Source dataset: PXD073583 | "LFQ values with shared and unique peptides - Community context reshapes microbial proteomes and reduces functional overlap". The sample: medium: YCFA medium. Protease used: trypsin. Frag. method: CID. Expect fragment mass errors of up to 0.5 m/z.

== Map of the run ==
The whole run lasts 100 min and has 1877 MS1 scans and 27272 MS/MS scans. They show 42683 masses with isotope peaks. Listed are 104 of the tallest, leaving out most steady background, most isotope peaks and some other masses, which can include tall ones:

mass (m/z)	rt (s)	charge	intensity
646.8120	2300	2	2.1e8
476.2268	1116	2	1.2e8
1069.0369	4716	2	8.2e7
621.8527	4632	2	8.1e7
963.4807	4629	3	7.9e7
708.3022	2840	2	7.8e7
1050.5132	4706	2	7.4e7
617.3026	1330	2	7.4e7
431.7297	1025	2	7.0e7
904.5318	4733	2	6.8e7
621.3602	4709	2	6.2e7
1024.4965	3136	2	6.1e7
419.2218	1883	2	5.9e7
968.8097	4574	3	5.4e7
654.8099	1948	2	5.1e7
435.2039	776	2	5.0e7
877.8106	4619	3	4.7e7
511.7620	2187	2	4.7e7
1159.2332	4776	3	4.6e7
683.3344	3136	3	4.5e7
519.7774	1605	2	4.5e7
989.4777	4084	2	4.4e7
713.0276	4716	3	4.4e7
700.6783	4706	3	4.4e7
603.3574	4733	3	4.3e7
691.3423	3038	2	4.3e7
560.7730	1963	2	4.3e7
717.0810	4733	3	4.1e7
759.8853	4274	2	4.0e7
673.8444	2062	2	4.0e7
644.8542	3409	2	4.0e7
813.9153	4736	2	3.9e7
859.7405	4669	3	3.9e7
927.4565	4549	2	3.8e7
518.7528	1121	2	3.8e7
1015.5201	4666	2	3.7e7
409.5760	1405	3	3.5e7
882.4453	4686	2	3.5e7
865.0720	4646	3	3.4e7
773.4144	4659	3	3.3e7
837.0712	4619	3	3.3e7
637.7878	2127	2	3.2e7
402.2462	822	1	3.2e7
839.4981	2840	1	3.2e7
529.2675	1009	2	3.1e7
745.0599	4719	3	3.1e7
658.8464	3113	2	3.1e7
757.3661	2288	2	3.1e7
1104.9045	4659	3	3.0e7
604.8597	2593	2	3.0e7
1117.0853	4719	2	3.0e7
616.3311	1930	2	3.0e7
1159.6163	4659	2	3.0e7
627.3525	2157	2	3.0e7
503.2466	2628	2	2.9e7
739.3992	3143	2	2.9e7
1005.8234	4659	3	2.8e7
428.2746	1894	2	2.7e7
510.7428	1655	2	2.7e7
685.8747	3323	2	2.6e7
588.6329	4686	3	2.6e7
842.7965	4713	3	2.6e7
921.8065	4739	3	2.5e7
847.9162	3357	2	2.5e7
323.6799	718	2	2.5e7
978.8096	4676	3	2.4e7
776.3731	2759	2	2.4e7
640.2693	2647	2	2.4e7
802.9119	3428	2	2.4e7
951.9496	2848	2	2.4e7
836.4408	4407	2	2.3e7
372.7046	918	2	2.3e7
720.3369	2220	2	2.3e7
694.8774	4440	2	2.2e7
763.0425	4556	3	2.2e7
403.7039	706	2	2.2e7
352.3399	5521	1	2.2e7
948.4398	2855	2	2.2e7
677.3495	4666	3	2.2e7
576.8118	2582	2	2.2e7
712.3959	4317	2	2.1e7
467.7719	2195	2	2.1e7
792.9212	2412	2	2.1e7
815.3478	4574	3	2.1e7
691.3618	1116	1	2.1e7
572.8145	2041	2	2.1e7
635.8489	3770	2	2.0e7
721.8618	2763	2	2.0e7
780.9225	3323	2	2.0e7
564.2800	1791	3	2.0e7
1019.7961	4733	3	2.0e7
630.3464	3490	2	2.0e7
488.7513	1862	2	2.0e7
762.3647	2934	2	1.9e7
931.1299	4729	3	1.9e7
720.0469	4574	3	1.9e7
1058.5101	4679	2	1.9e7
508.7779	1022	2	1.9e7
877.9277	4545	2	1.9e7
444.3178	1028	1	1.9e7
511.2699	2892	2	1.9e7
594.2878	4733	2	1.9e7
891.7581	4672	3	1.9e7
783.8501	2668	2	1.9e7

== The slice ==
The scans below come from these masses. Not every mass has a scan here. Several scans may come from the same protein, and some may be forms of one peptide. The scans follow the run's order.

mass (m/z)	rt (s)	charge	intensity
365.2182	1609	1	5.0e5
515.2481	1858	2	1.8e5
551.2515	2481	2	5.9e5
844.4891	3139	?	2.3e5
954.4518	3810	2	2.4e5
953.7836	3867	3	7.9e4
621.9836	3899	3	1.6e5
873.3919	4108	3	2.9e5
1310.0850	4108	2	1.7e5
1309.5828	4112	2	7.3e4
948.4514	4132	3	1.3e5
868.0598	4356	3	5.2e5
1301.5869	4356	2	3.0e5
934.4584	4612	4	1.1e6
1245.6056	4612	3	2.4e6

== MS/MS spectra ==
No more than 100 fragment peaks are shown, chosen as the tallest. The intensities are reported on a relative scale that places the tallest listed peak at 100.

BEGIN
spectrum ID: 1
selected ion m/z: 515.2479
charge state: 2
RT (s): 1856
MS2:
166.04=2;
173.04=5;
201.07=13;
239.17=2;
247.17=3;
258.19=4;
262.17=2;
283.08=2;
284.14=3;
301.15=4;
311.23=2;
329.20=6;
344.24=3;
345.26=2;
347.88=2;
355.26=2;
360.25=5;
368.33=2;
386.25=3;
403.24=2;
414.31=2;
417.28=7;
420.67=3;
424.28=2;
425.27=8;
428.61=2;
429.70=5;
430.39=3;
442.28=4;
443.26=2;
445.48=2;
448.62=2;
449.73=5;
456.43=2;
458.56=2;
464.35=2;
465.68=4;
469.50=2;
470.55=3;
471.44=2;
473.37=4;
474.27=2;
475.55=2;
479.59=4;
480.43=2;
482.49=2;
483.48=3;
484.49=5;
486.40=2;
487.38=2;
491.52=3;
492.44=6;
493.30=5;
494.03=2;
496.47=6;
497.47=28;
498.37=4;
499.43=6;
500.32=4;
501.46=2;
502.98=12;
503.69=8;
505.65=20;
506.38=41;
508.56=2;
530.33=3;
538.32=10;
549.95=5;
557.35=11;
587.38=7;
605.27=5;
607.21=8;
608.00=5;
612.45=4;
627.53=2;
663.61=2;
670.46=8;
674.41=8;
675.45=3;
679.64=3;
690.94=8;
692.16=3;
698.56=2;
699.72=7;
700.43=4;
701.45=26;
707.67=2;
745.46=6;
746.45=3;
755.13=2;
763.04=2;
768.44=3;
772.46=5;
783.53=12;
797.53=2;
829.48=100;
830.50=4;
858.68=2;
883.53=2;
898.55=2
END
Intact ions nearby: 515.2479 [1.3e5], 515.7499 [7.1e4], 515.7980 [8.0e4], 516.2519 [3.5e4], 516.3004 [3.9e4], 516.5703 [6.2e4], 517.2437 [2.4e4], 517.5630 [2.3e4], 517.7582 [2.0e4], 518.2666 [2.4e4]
Ions assigned: y2 +DK 262.17 | y3 +Y 425.27 | y4 +L 538.32 | y5 +Y 701.45 | y6 +A 772.46 | y7 +G 829.48 | b2 +AE 201.07 | b3 +G 258.19 | b4 +A 329.20 | b6 +YL 605.27 | b7 +Y 768.44 | b8 +D 883.53 | b4-18 311.23 | b6-18 587.38 | parent-18(2+) 506.38 | y7 iso1 830.50
Candidate sequences: {"AEGAYLYDK": 0.99}
Protein: Glutamate-1-semialdehyde 2,1-aminomutase (SAMN02745229_03353, A0A1M6CLG4, Butyrivibrio fibrisolvens)

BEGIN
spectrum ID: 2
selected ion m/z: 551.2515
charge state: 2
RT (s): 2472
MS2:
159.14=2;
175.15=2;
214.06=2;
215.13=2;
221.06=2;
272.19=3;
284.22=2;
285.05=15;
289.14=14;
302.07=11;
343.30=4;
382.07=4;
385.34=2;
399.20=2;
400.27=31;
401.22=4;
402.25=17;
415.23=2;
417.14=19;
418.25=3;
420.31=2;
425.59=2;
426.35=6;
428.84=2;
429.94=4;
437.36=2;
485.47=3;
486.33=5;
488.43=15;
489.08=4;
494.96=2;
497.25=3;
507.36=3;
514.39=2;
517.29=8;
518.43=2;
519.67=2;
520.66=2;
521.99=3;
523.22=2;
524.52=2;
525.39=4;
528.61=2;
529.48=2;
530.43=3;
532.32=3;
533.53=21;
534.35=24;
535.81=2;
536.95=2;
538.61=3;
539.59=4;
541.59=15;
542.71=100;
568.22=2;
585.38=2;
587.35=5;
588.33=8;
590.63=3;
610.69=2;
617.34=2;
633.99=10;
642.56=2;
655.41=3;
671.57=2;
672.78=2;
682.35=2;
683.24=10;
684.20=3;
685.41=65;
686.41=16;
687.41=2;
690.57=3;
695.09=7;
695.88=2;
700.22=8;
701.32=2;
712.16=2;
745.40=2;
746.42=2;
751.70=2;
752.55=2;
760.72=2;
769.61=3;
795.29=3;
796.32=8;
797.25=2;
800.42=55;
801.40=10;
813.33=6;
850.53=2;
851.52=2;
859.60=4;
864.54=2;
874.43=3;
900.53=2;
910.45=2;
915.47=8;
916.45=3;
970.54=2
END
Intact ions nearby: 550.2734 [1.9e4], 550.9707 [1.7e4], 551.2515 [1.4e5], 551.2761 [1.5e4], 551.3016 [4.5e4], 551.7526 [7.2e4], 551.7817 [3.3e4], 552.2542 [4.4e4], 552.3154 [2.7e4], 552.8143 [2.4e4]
Ions assigned: y2 +NR 289.14 | y3 +I 402.25 | y4 +D 517.29 | y5 +A 588.33 | y6 +P 685.41 | y7 +D 800.42 | y8 +D 915.47 | b2 +WD 302.07 | b3 +D 417.14 | b5 +PA 585.38 | b6 +D 700.22 | b7 +I 813.33 | y2-17 272.19 | b2-17 285.05 | b3-18 399.20 | b6-17 683.24 | b7-18 795.29 | b7-17 796.32 | parent-18(2+) 542.71 | b3 iso1 418.25 | y4 iso1 518.43 | b6-17 iso1 684.20 | y6 iso1 686.41 | b6 iso1 701.32 | b7-17 iso1 797.25 | y7 iso1 801.40 | y8 iso1 916.45
Candidate sequences: {"WDDPADINR": 0.99}
Protein: Glutamate-1-semialdehyde 2,1-aminomutase (SAMN02745229_03353, A0A1M6CLG4, Butyrivibrio fibrisolvens)

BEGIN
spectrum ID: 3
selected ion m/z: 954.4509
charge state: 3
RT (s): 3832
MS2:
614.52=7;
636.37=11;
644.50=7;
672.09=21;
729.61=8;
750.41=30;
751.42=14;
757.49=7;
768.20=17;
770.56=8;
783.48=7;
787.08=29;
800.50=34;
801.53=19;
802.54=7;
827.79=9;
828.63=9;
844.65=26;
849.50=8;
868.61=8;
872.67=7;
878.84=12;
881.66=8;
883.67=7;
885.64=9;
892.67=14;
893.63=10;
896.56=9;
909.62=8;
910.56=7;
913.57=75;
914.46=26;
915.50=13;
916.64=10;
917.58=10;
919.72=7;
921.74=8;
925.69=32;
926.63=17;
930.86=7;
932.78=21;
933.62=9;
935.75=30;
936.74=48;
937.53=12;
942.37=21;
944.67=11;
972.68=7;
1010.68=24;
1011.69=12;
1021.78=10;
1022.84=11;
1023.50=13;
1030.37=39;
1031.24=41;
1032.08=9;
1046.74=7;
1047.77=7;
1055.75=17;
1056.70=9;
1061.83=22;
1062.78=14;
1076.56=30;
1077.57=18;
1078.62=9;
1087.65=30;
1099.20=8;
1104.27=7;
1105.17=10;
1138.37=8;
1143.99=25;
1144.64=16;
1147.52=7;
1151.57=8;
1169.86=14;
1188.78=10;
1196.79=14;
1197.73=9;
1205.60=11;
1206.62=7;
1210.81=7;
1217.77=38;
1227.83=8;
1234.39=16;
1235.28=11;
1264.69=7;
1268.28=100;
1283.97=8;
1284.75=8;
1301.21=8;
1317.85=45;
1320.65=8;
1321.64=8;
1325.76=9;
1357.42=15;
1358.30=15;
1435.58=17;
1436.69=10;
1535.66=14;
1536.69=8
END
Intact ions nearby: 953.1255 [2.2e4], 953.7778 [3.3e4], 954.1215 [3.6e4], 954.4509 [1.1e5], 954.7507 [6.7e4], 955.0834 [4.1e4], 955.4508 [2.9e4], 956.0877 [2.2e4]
Ions assigned: y5 636.37 | y6 +N 750.41 | y7 +Y 913.57 | y8 +Y 1076.56 | y9 +E 1205.60 | y10 +D 1320.65 | y11 +D 1435.58 | y12(2+) +V 768.20 | y14(2+) +WE 925.69 | y16(2+) +PI 1030.37 | y18(2+) +SQ 1138.37 | y19(2+) +T 1188.78 | b7 800.50 | b9 +PI 1010.68 | b10 +W 1196.79 | b11 +E 1325.76 | b13(2+) +VD 770.56 | b15(2+) +DE 892.67 | b17(2+) +YY 1055.75 | b19(2+) +NN 1169.86 | b20(2+) +E 1234.39 | b22(2+) +VM[Oxidation] 1357.42 | b7-17 783.48 | a6 644.50 | y6 iso1 751.42 | b7 iso1 801.53 | y7 iso1 914.46 | b9 iso1 1011.69 | y8 iso1 1077.57 | b10 iso1 1197.73 | y9 iso1 1206.62 | y11 iso1 1436.69
Candidate sequences: {"LKELTSQPIWEVDDEYYNNEVM[Oxidation]K isolated at M+2": 0.55, "LKELTSQPIWEVDDEYYN[Deamidated]NEVM[Oxidation]K isolated at M+1": 0.30, "LKELTSQPIWEVDDEYYNN[Deamidated]EVM[Oxidation]K isolated at M+1": 0.10}
The extra dalton could be deamidation or an isotope peak.
Protein: Glutamate-1-semialdehyde 2,1-aminomutase (SAMN02745229_03353, A0A1M6CLG4, Butyrivibrio fibrisolvens)

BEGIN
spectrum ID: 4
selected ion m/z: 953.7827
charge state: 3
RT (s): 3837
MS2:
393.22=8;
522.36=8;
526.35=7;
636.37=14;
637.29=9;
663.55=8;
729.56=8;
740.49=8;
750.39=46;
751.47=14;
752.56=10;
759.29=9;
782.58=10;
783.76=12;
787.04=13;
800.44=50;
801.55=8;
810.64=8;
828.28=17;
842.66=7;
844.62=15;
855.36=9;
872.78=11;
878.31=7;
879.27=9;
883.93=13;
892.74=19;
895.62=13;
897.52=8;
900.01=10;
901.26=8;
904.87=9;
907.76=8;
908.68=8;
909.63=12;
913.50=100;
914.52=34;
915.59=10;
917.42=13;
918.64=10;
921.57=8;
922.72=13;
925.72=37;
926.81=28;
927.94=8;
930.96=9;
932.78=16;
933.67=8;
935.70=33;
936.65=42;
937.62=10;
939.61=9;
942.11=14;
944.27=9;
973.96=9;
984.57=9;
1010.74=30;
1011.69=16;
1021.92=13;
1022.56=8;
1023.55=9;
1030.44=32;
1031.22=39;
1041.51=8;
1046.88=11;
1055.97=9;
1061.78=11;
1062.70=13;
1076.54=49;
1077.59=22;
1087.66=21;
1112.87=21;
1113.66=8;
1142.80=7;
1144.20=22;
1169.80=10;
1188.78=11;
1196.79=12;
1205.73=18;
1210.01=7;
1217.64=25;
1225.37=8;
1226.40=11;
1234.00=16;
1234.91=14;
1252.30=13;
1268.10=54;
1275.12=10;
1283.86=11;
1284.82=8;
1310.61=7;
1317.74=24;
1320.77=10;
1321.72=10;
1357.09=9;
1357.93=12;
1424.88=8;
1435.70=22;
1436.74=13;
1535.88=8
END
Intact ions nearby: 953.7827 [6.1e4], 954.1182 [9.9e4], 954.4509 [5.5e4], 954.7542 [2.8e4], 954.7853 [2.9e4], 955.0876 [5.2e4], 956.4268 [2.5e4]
Ions assigned: y3 +VM[Oxidation]K 393.22 | y4 +E 522.36 | y5 +N 636.37 | y6 +N 750.39 | y7 +Y 913.50 | y8 +Y 1076.54 | y9 +E 1205.73 | y10 +D 1320.77 | y11 +D 1435.70 | y14(2+) +WEV 925.72 | y16(2+) +PI 1030.44 | y19(2+) +TSQ 1188.78 | b7 800.44 | b8 +P 897.52 | b9 +I 1010.74 | b10 +W 1196.79 | b11(2+) +E 663.55 | b12 +V 1424.88 | b14(2+) +DD 828.28 | b15(2+) +E 892.74 | b16(2+) +Y 973.96 | b17(2+) +Y 1055.97 | b18(2+) +N 1112.87 | b19(2+) +N 1169.80 | b20(2+) +E 1234.00 | b21(2+) +V 1283.86 | b22(2+) +M[Oxidation] 1357.09 | b7-18 782.58 | b20-18(2+) 1225.37 | y6 iso1 751.47 | b7 iso1 801.55 | y7 iso1 914.52 | b9 iso1 1011.69 | y8 iso1 1077.59 | y10 iso1 1321.72 | y11 iso1 1436.74
Candidate sequences: {"LKELTSQPIWEVDDEYYNNEVM[Oxidation]K": 0.99}
Protein: Glutamate-1-semialdehyde 2,1-aminomutase (SAMN02745229_03353, A0A1M6CLG4, Butyrivibrio fibrisolvens)

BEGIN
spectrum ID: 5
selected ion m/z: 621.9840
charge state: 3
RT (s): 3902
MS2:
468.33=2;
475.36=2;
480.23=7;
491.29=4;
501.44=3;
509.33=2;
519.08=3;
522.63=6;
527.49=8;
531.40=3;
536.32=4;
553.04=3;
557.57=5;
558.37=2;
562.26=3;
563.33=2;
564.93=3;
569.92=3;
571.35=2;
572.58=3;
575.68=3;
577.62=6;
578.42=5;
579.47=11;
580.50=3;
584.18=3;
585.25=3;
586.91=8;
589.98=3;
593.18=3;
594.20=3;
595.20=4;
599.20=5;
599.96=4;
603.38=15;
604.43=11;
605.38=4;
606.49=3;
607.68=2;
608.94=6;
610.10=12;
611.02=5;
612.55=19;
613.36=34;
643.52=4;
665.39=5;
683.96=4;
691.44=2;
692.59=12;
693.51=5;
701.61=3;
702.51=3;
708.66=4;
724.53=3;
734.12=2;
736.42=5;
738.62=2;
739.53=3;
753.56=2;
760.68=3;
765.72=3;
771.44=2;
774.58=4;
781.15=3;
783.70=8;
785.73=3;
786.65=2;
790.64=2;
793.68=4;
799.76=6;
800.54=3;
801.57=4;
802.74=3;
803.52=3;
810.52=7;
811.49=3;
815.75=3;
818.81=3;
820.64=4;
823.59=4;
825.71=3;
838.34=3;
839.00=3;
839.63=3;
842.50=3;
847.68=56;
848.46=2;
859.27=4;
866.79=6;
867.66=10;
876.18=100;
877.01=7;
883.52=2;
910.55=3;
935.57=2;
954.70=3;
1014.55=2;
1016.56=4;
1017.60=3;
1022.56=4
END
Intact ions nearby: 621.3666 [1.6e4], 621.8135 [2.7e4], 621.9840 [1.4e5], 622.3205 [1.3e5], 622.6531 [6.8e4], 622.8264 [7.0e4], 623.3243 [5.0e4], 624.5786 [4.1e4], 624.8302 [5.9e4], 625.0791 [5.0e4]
Ions assigned: y5 579.47 | y6 +L 692.59 | y8 +DQ 935.57 | y9 +S 1022.56 | y15(2+) 847.68 | y16(2+) +G 876.18 | b8 842.50 | y5 iso1 580.50 | y6 iso1 693.51
Candidate sequences: {"IGGAYHGWSDQLVYGLK": 0.99}
Protein: Glutamate-1-semialdehyde 2,1-aminomutase (SAMN02745229_03353, A0A1M6CLG4, Butyrivibrio fibrisolvens)

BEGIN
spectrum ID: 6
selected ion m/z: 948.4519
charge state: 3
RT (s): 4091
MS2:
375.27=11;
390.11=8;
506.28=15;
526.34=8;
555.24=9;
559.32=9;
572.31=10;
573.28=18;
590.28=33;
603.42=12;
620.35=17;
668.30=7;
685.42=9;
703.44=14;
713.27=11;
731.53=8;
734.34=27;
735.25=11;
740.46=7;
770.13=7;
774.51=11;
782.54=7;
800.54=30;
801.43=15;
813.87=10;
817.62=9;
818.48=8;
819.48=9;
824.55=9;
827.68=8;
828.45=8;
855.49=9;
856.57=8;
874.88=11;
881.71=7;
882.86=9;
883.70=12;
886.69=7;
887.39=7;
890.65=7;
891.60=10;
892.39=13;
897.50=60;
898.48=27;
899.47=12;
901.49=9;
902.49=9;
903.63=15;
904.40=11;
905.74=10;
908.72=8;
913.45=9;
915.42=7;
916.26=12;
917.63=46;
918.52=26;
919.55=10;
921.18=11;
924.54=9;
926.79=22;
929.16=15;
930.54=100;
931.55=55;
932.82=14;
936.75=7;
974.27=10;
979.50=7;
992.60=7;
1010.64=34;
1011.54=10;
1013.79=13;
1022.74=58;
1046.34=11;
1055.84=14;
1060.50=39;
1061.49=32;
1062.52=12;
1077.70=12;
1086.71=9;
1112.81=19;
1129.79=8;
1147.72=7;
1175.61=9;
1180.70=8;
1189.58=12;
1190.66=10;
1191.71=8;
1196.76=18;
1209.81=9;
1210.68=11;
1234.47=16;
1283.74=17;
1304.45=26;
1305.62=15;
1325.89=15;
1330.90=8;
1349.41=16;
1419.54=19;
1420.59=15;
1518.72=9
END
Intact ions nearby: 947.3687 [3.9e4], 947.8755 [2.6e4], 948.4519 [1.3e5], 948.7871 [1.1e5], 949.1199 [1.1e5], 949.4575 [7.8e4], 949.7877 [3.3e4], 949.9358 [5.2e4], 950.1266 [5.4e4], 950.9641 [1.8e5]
Against scan 4, the neutral mass is about 15.99 Da lighter. Shared peaks include scan 4's b7, b9, b10, b15(2+), b17(2+), b18(2+) and b21(2+). Moved by the same mass, divided by the ion's charge: that scan's b22(2+) to 1349.41, y4 to 506.28, y5 to 620.35, y6 to 734.34, y8 to 1060.50.
Ions assigned: y4 506.28 | y5 +N 620.35 | y6 +N 734.34 | y8 +YY 1060.50 | y9 +E 1189.58 | y10 +D 1304.45 | y11 +D 1419.54 | y12 +V 1518.72 | y13(2+) +E 824.55 | y14(2+) +W 917.63 | y16(2+) +PI 1022.74 | y17(2+) +Q 1086.71 | y19(2+) +TS 1180.70 | b7 800.54 | b9 +PI 1010.64 | b10 +W 1196.76 | b12(2+) +EV 713.27 | b15(2+) +DDE 892.39 | b17(2+) +YY 1055.84 | b18(2+) +N 1112.81 | b21(2+) +NEV 1283.74 | b22(2+) +M 1349.41 | b7-18 782.54 | b9-18 992.60 | b8 or y7 897.50 | b16(2+) or y15(2+) 974.27 | y6 iso1 735.25 | b7 iso1 801.43 | b9 iso1 1011.54 | y8 iso1 1061.49 | y9 iso1 1190.66 | y10 iso1 1305.62 | y11 iso1 1420.59
Candidate sequences: {"LKELTSQPIWEVDDEYYNNEVMK": 0.99}
Protein: Glutamate-1-semialdehyde 2,1-aminomutase (SAMN02745229_03353, A0A1M6CLG4, Butyrivibrio fibrisolvens)

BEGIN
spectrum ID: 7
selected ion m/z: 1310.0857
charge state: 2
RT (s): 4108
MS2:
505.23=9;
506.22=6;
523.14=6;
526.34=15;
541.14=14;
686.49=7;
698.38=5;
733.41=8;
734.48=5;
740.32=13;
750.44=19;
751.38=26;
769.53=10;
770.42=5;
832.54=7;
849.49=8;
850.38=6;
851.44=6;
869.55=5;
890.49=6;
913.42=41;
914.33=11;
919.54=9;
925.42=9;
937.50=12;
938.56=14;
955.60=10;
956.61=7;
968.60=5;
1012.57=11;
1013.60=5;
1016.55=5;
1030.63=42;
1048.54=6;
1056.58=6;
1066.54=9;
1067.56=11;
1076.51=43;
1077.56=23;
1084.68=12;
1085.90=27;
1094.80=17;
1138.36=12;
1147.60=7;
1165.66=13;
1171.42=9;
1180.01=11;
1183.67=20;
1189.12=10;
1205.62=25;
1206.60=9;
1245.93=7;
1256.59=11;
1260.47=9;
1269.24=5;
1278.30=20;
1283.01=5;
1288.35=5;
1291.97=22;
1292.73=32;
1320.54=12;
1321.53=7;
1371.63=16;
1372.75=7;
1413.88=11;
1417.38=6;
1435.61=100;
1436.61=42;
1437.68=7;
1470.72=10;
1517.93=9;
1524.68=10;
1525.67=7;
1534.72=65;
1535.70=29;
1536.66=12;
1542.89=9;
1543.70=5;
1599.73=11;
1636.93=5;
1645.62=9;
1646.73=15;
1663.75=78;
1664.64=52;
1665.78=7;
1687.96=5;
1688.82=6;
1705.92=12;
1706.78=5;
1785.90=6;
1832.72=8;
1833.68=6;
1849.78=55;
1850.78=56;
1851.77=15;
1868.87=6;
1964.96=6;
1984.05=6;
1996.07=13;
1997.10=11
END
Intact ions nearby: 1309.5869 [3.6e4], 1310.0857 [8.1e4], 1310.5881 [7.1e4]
Ions assigned: y6 750.44 | y7 +Y 913.42 | y8 +Y 1076.51 | y9 +E 1205.62 | y10 +D 1320.54 | y11 +D 1435.61 | y12 +V 1534.72 | y13 +E 1663.75 | y13(2+) 832.54 | y14 +W 1849.78 | y14(2+) 925.42 | y16(2+) +PI 1030.63 | y17(2+) +Q 1094.80 | y18(2+) +S 1138.36 | b7 769.53 | b8 +W 955.60 | b9 +E 1084.68 | b10 +V 1183.67 | b13 +DDE 1542.89 | b14 +Y 1705.92 | b15 +Y 1868.87 | y4-17 505.23 | y6-17 733.41 | y13-17 1646.73 | y14-17 1832.72 | b7-18 751.38 | b8-18 937.50 | b8-17 938.56 | b9-18 1066.54 | b9-17 1067.56 | b10-18 1165.66 | b13-18 1524.68 | b14-18 1687.96 | b16-18 1964.96 | a9 1056.58 | b7 iso1 770.42 | y7 iso1 914.33 | b8 iso1 956.61 | y8 iso1 1077.56 | y9 iso1 1206.60 | y10 iso1 1321.53 | y11 iso1 1436.61 | y12 iso1 1535.70 | b13 iso1 1543.70 | y13 iso1 1664.64 | b14 iso1 1706.78 | y14-17 iso1 1833.68 | y14 iso1 1850.78
Candidate sequences: {"ELTSQPIWEVDDEYYNNEVM[Oxidation]K isolated at M+1": 0.99}
Protein: Glutamate-1-semialdehyde 2,1-aminomutase (SAMN02745229_03353, A0A1M6CLG4, Butyrivibrio fibrisolvens)

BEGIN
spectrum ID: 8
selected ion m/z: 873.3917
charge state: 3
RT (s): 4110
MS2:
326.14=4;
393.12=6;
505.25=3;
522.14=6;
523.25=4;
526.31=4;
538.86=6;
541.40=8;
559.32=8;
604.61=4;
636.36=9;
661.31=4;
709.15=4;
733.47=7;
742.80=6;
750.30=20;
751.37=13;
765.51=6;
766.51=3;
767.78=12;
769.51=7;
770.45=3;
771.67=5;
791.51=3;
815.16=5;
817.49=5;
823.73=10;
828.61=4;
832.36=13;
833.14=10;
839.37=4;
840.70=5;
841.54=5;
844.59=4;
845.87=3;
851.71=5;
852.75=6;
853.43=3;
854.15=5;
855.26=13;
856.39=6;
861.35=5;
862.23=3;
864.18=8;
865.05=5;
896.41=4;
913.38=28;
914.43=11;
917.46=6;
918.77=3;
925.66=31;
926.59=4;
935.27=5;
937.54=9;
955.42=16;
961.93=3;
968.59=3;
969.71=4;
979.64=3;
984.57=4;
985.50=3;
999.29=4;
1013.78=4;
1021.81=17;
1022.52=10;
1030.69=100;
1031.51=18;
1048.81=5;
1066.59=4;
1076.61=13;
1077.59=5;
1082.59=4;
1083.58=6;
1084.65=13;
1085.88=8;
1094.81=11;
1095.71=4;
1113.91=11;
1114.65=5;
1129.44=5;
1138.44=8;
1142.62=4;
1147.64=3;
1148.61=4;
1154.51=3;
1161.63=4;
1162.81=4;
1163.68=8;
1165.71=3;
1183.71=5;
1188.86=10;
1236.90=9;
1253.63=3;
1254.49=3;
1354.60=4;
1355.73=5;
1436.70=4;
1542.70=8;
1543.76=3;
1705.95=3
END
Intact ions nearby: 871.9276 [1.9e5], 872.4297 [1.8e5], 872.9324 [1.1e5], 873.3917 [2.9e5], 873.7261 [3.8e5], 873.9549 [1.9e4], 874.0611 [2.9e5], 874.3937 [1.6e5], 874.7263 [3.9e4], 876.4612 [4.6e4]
Compared with scan 4, this peptide measures about 241.17 Da lighter. The peaks in common include that scan's y3, y5, y6, y7, y8, y14(2+), y16(2+) and y19(2+). Moved by the same mass, divided by the ion's charge: that scan's b7 to 559.32 (b5 here), b9 to 769.51 (b7 here), b10 to 955.42 (b8 here), b12 to 1183.71 (b10 here), b16(2+) to 853.43 (b14(2+) here).
Ions assigned: y3 +VM[Oxidation]K 393.12 | y5 +NE 636.36 | y6 +N 750.30 | y7 +Y 913.38 | y8 +Y 1076.61 | y12(2+) 767.78 | y13(2+) +E 832.36 | y14(2+) +W 925.66 | y16(2+) +PI 1030.69 | y17(2+) +Q 1094.81 | y18(2+) +S 1138.44 | y19(2+) +T 1188.86 | b5 559.32 | b7 +PI 769.51 | b8 +W 955.42 | b9 +E 1084.65 | b10 +V 1183.71 | b13 +DDE 1542.70 | b14 +Y 1705.95 | b14(2+) 853.43 | b18(2+) 1113.91 | b20(2+) +VM[Oxidation] 1236.90 | b5-18 541.40 | b8-18 937.54 | b9-18 1066.59 | y13-18(2+) or y13-17(2+) 823.73 | y16-18(2+) or y16-17(2+) 1021.81 | y6 iso1 751.37 | b7 iso1 770.45 | y7 iso1 914.43 | y8 iso1 1077.59 | b13 iso1 1543.76
Candidate sequences: {"ELTSQPIWEVDDEYYNNEVM[Oxidation]K": 0.99}
Protein: Glutamate-1-semialdehyde 2,1-aminomutase (SAMN02745229_03353, A0A1M6CLG4, Butyrivibrio fibrisolvens)

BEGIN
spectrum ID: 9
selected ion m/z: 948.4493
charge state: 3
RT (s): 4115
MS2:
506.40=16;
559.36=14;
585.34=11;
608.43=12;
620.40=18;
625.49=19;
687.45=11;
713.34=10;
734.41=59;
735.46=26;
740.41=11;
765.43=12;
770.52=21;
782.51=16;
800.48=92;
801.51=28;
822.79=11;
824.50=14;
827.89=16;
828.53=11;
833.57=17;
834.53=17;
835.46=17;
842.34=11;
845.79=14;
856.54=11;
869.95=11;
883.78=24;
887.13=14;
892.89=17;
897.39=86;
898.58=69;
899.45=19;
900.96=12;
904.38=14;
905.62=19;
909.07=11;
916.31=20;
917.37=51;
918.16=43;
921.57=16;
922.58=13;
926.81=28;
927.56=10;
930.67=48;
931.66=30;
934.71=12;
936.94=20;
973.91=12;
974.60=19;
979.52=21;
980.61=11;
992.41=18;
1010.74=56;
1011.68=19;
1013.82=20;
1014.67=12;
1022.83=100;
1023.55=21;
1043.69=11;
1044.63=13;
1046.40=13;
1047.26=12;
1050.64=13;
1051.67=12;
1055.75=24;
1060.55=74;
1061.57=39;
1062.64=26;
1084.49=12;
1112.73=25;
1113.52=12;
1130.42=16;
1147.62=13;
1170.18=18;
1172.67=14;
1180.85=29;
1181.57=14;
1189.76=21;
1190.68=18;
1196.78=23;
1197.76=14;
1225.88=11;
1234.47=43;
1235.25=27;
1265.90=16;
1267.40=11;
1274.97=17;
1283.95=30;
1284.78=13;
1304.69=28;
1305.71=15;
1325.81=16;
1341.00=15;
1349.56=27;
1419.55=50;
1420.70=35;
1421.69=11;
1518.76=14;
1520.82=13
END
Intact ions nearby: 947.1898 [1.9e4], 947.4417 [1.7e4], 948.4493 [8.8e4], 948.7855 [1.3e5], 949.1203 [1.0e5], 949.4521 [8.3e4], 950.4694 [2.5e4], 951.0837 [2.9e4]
The same precursor as scan 6 and at about the same time. Recurring here: scan 6's y8, y10, y11, y12, y13(2+), y14(2+), y16(2+) and y19(2+).
Ions assigned: y4 506.40 | y5 +N 620.40 | y6 +N 734.41 | y7 +Y 897.39 | y8 +Y 1060.55 | y10 +DE 1304.69 | y11 +D 1419.55 | y12 +V 1518.76 | y13(2+) +E 824.50 | y14(2+) +W 917.37 | y16(2+) +PI 1022.83 | y19(2+) +TSQ 1180.85 | b5 585.34 | b7 +SQ 800.48 | b9 +PI 1010.74 | b10 +W 1196.78 | b11 +E 1325.81 | b13(2+) +VD 770.52 | b14(2+) +D 827.89 | b17(2+) +EYY 1055.75 | b18(2+) +N 1112.73 | b20(2+) +NE 1234.47 | b21(2+) +V 1283.95 | b7-18 782.51 | y15(2+) or b16(2+) 973.91 | y6 iso1 735.46 | b7 iso1 801.51 | b9 iso1 1011.68 | y8 iso1 1061.57 | b10 iso1 1197.76 | y10 iso1 1305.71 | y11 iso1 1420.70
Candidate sequences: {"LKELTSQPIWEVDDEYYNNEVMK": 0.99}
Protein: Glutamate-1-semialdehyde 2,1-aminomutase (SAMN02745229_03353, A0A1M6CLG4, Butyrivibrio fibrisolvens)

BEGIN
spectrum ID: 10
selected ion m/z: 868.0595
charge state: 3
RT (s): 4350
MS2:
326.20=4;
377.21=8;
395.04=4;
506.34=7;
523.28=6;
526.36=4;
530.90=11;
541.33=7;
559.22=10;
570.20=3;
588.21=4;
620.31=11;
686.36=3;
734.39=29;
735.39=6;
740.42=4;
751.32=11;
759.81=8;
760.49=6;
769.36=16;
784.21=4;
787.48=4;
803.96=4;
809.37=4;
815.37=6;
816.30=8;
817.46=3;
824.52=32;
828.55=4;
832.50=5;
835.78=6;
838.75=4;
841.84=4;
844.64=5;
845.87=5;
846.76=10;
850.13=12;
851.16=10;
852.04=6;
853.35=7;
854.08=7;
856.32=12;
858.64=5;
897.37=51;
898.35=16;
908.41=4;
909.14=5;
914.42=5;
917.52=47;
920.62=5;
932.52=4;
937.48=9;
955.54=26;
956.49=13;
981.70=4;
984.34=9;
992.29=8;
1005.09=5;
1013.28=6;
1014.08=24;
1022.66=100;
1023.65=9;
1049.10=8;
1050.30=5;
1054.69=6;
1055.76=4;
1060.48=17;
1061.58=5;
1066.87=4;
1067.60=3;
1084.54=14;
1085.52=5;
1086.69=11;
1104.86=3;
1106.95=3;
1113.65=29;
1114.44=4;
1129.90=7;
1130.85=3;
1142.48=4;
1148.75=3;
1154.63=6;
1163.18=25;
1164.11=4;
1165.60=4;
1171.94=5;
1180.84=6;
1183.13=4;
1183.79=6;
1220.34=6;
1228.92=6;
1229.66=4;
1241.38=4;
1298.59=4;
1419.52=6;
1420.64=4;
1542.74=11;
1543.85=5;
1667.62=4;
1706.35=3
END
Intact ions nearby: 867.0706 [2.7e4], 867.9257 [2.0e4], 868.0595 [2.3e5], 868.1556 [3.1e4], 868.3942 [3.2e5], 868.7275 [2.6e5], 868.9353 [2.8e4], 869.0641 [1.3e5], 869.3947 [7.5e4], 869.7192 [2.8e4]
Relative to scan 8, the neutral mass is about 16.00 Da lighter. The peaks in common include that scan's b5, b7, b8, b9, b13, b14(2+) and b18(2+). Shifted by that mass: that scan's y3 to 377.21, y5 to 620.31, y6 to 734.39, y7 to 897.37, y8 to 1060.48.
Ions assigned: y3 +VMK 377.21 | y4 +E 506.34 | y5 +N 620.31 | y6 +N 734.39 | y7 +Y 897.37 | y8 +Y 1060.48 | y8(2+) 530.90 | y11 +DDE 1419.52 | y12(2+) +V 759.81 | y13(2+) +E 824.52 | y14(2+) +W 917.52 | y16(2+) +PI 1022.66 | y17(2+) +Q 1086.69 | b5 559.22 | b7 +PI 769.36 | b8 +W 955.54 | b9 +E 1084.54 | b11 +VD 1298.59 | b13 +DE 1542.74 | b14(2+) +Y 853.35 | b17(2+) +YNN 1049.10 | b18(2+) +E 1113.65 | b19(2+) +V 1163.18 | b3-18 326.20 | b5-18 541.33 | b8-18 937.48 | b10-18 1165.60 | y6 iso1 735.39 | y7 iso1 898.35 | b8 iso1 956.49 | y8 iso1 1061.58 | b9 iso1 1085.52 | y11 iso1 1420.64 | b13 iso1 1543.85
Candidate sequences: {"ELTSQPIWEVDDEYYNNEVMK": 0.99}
Protein: Glutamate-1-semialdehyde 2,1-aminomutase (SAMN02745229_03353, A0A1M6CLG4, Butyrivibrio fibrisolvens)

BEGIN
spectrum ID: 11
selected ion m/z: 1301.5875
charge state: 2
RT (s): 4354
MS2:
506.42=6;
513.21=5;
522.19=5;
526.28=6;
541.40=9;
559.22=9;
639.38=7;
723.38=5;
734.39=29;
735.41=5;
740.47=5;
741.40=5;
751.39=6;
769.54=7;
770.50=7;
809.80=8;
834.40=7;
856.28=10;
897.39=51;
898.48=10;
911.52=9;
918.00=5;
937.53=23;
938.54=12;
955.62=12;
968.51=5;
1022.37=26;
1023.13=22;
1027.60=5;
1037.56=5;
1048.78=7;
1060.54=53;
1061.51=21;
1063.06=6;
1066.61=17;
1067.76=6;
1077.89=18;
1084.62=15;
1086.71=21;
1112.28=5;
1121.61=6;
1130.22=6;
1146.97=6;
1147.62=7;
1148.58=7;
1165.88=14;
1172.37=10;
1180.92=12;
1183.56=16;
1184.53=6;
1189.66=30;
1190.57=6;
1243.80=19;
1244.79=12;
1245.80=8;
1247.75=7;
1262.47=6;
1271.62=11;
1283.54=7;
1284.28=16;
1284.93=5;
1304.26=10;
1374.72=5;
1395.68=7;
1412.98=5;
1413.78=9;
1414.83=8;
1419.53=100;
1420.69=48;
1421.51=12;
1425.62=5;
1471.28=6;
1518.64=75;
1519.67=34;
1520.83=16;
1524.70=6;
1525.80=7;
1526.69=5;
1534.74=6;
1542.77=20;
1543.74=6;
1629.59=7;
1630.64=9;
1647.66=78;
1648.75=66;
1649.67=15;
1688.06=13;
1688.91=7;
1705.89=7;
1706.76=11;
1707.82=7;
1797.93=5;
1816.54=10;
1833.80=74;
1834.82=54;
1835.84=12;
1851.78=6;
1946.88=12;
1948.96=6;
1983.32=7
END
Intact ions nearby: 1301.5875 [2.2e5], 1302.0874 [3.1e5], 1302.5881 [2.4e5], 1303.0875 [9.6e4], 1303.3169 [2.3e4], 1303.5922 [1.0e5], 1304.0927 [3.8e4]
The same neutral mass as scan 10, in a different charge state and at about the same time. Shared peaks include that scan's b13, y4, y6, y7, y8, y11, y16(2+) and y17(2+).
Ions assigned: y4 506.42 | y6 +NN 734.39 | y7 +Y 897.39 | y8 +Y 1060.54 | y9 +E 1189.66 | y11 +DD 1419.53 | y12 +V 1518.64 | y13 +E 1647.66 | y14 +W 1833.80 | y15 +I 1946.88 | y16(2+) +P 1022.37 | y17(2+) +Q 1086.71 | y18(2+) +S 1130.22 | y19(2+) +T 1180.92 | b5 559.22 | b7 +PI 769.54 | b8 +W 955.62 | b9 +E 1084.62 | b10 +V 1183.56 | b12 +DD 1413.78 | b13 +E 1542.77 | b14 +Y 1705.89 | y13-18 1629.59 | y13-17 1630.64 | b5-18 541.40 | b6-17 639.38 | b7-18 751.39 | b8-18 937.53 | b9-18 1066.61 | b12-18 1395.68 | b13-18 1524.70 | b13-17 1525.80 | b15-17 1851.78 | y6 iso1 735.41 | y7 iso1 898.48 | y8 iso1 1061.51 | b9-18 iso1 1067.76 | b10 iso1 1184.53 | y9 iso1 1190.57 | b12 iso1 1414.83 | y11 iso1 1420.69 | y12 iso1 1519.67 | b13-17 iso1 1526.69 | b13 iso1 1543.74 | y13 iso1 1648.75 | y14 iso1 1834.82
Candidate sequences: {"ELTSQPIWEVDDEYYNNEVMK": 0.99}
Protein: Glutamate-1-semialdehyde 2,1-aminomutase (SAMN02745229_03353, A0A1M6CLG4, Butyrivibrio fibrisolvens)

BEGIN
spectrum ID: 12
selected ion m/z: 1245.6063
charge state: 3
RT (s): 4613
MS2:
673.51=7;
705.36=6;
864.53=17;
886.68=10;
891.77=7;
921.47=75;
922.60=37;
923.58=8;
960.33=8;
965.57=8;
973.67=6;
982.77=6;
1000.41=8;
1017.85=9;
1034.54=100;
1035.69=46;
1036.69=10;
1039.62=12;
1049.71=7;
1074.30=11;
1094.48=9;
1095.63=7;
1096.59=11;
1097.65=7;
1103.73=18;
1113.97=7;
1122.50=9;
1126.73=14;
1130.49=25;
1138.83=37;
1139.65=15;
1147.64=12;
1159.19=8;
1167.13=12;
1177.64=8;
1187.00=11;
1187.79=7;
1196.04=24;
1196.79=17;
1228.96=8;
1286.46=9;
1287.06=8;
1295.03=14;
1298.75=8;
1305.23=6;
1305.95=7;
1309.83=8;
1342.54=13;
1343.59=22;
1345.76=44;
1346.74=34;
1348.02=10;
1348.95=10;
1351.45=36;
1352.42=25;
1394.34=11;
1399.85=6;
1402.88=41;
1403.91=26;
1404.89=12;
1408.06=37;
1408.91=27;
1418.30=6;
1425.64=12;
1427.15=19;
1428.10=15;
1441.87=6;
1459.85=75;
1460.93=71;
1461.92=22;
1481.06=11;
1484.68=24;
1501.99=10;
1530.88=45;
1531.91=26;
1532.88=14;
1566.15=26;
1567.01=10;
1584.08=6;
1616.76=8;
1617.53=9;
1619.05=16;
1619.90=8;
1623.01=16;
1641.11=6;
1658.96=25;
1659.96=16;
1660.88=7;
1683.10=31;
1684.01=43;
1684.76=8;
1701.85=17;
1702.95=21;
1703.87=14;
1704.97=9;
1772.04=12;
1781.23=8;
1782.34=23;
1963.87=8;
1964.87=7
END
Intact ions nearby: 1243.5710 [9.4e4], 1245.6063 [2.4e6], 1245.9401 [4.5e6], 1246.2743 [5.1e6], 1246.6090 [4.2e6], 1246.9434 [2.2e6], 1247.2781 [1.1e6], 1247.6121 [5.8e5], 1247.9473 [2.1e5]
Ions assigned: y7 864.53 | y8 +G 921.47 | y9 +L 1034.54 | y10 +I 1147.64 | y12 +PT 1345.76 | y12(2+) 673.51 | y13 +G 1402.88 | y14 +G 1459.85 | y15 +A 1530.88 | y16 +Q 1658.96 | y17 +L 1772.04 | y17(2+) 886.68 | y18(2+) +F 960.33 | y19(2+) +D 1017.85 | y20(2+) +I 1074.30 | y24(2+) 1305.23 | y28(2+) 1566.15 | b10 1126.73 | b13 +GNQ 1425.64 | b15 +YI 1701.85 | b17 +DF 1963.87 | b17(2+) 982.77 | b20(2+) +LQA 1138.83 | b21(2+) +G 1167.13 | b24(2+) +GPT 1295.03 | b25(2+) +I 1351.45 | b26(2+) +L 1408.06 | b31(2+) 1683.10 | b33(2+) +PV 1781.23 | y14-18 1441.87 | b17-18(2+) 973.67 | y8 iso1 922.60 | y9 iso1 1035.69 | y12 iso1 1346.74 | y13 iso1 1403.91 | y14 iso1 1460.93 | y15 iso1 1531.91 | y16 iso1 1659.96 | b15 iso1 1702.95 | b17 iso1 1964.87
Candidate sequences: {"AEGAYLYDKDGNQYIDFLQAGGPTILGSNYEPVR": 0.99}
Protein: Glutamate-1-semialdehyde 2,1-aminomutase (SAMN02745229_03353, A0A1M6CLG4, Butyrivibrio fibrisolvens)

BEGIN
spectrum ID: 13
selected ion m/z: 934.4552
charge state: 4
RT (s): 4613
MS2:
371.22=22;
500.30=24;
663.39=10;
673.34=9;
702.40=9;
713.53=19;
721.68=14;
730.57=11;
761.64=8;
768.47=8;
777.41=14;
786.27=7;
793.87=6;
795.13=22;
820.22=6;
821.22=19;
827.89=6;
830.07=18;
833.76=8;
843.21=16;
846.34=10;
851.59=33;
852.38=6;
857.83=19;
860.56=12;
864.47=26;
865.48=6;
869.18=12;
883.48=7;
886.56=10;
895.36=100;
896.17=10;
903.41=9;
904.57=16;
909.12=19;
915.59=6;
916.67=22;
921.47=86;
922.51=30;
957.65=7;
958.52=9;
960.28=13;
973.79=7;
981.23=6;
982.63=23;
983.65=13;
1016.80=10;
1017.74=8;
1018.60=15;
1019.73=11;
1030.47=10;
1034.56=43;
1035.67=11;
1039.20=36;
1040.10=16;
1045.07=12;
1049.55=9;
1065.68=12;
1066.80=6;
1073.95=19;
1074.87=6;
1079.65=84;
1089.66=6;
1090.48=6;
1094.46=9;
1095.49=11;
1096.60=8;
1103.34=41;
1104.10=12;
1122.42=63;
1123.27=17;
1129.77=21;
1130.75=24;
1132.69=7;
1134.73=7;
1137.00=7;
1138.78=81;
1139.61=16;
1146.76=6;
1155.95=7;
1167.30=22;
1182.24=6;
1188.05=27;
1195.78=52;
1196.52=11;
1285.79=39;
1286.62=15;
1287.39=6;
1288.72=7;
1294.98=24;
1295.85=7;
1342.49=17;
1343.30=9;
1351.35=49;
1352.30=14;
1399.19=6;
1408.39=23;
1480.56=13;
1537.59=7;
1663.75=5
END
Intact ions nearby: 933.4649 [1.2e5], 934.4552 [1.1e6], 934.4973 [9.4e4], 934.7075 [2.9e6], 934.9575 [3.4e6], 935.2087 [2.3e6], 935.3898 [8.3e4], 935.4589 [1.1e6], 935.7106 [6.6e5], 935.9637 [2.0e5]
The same neutral mass as scan 12, at another charge and at about the same time. The peaks in common include scan 12's b25(2+), y7, y8, y9, y12(2+), y17(2+), y18(2+) and y20(2+).
Ions assigned: y3 +PVR 371.22 | y4 +E 500.30 | y5 +Y 663.39 | y6 +N 777.41 | y7 +S 864.47 | y8 +G 921.47 | y9 +L 1034.56 | y12(2+) +PTI 673.34 | y14(2+) +GG 730.57 | y16(2+) +QA 830.07 | y17(2+) +L 886.56 | y18(2+) +F 960.28 | y20(2+) +ID 1073.95 | b7 768.47 | b8 +D 883.48 | b13(2+) 713.53 | b14(2+) +Y 795.13 | b15(2+) +I 851.59 | b16(2+) +D 909.12 | b17(2+) +F 982.63 | b18(2+) +L 1039.20 | b19(2+) +Q 1103.34 | b20(2+) +A 1138.78 | b21(2+) +G 1167.30 | b22(2+) +G 1195.78 | b25(2+) +PTI 1351.35 | y8-18 903.41 | y21-18(2+) 1146.76 | b24-18(2+) 1285.79 | y8 iso1 922.51 | y9 iso1 1035.67
Candidate sequences: {"AEGAYLYDKDGNQYIDFLQAGGPTILGSNYEPVR": 0.99}
Protein: Glutamate-1-semialdehyde 2,1-aminomutase (SAMN02745229_03353, A0A1M6CLG4, Butyrivibrio fibrisolvens)

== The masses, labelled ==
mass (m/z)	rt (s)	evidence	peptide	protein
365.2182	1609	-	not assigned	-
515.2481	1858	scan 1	AEGAYLYDK	Glutamate-1-semialdehyde 2,1-aminomutase (A0A1M6CLG4)
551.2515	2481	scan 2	WDDPADINR	Glutamate-1-semialdehyde 2,1-aminomutase (A0A1M6CLG4)
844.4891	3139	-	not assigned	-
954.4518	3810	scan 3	LKELTSQPIWEVDDEYYNNEVM[Oxidation]K isolated at M+2 (uncertain)	Glutamate-1-semialdehyde 2,1-aminomutase (A0A1M6CLG4)
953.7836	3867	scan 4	LKELTSQPIWEVDDEYYNNEVM[Oxidation]K	Glutamate-1-semialdehyde 2,1-aminomutase (A0A1M6CLG4)
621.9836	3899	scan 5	IGGAYHGWSDQLVYGLK	Glutamate-1-semialdehyde 2,1-aminomutase (A0A1M6CLG4)
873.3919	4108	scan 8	ELTSQPIWEVDDEYYNNEVM[Oxidation]K	Glutamate-1-semialdehyde 2,1-aminomutase (A0A1M6CLG4)
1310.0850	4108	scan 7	ELTSQPIWEVDDEYYNNEVM[Oxidation]K isolated at M+1	Glutamate-1-semialdehyde 2,1-aminomutase (A0A1M6CLG4)
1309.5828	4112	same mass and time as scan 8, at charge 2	ELTSQPIWEVDDEYYNNEVM[Oxidation]K	Glutamate-1-semialdehyde 2,1-aminomutase (A0A1M6CLG4)
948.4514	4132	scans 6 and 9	LKELTSQPIWEVDDEYYNNEVMK	Glutamate-1-semialdehyde 2,1-aminomutase (A0A1M6CLG4)
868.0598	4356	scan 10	ELTSQPIWEVDDEYYNNEVMK	Glutamate-1-semialdehyde 2,1-aminomutase (A0A1M6CLG4)
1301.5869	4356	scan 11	ELTSQPIWEVDDEYYNNEVMK	Glutamate-1-semialdehyde 2,1-aminomutase (A0A1M6CLG4)
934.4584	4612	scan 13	AEGAYLYDKDGNQYIDFLQAGGPTILGSNYEPVR	Glutamate-1-semialdehyde 2,1-aminomutase (A0A1M6CLG4)
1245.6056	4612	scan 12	AEGAYLYDKDGNQYIDFLQAGGPTILGSNYEPVR	Glutamate-1-semialdehyde 2,1-aminomutase (A0A1M6CLG4)

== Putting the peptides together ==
- Scans 1, 2, 3, 4, 5, 6, 7, 8, 9, 10, 11, 12 and 13: 6 peptides of Glutamate-1-semialdehyde 2,1-aminomutase (SAMN02745229_03353, A0A1M6CLG4, Butyrivibrio fibrisolvens). These scans cover residues 9-17, 19-41, 82-115 and 182-198 of its 497 residues.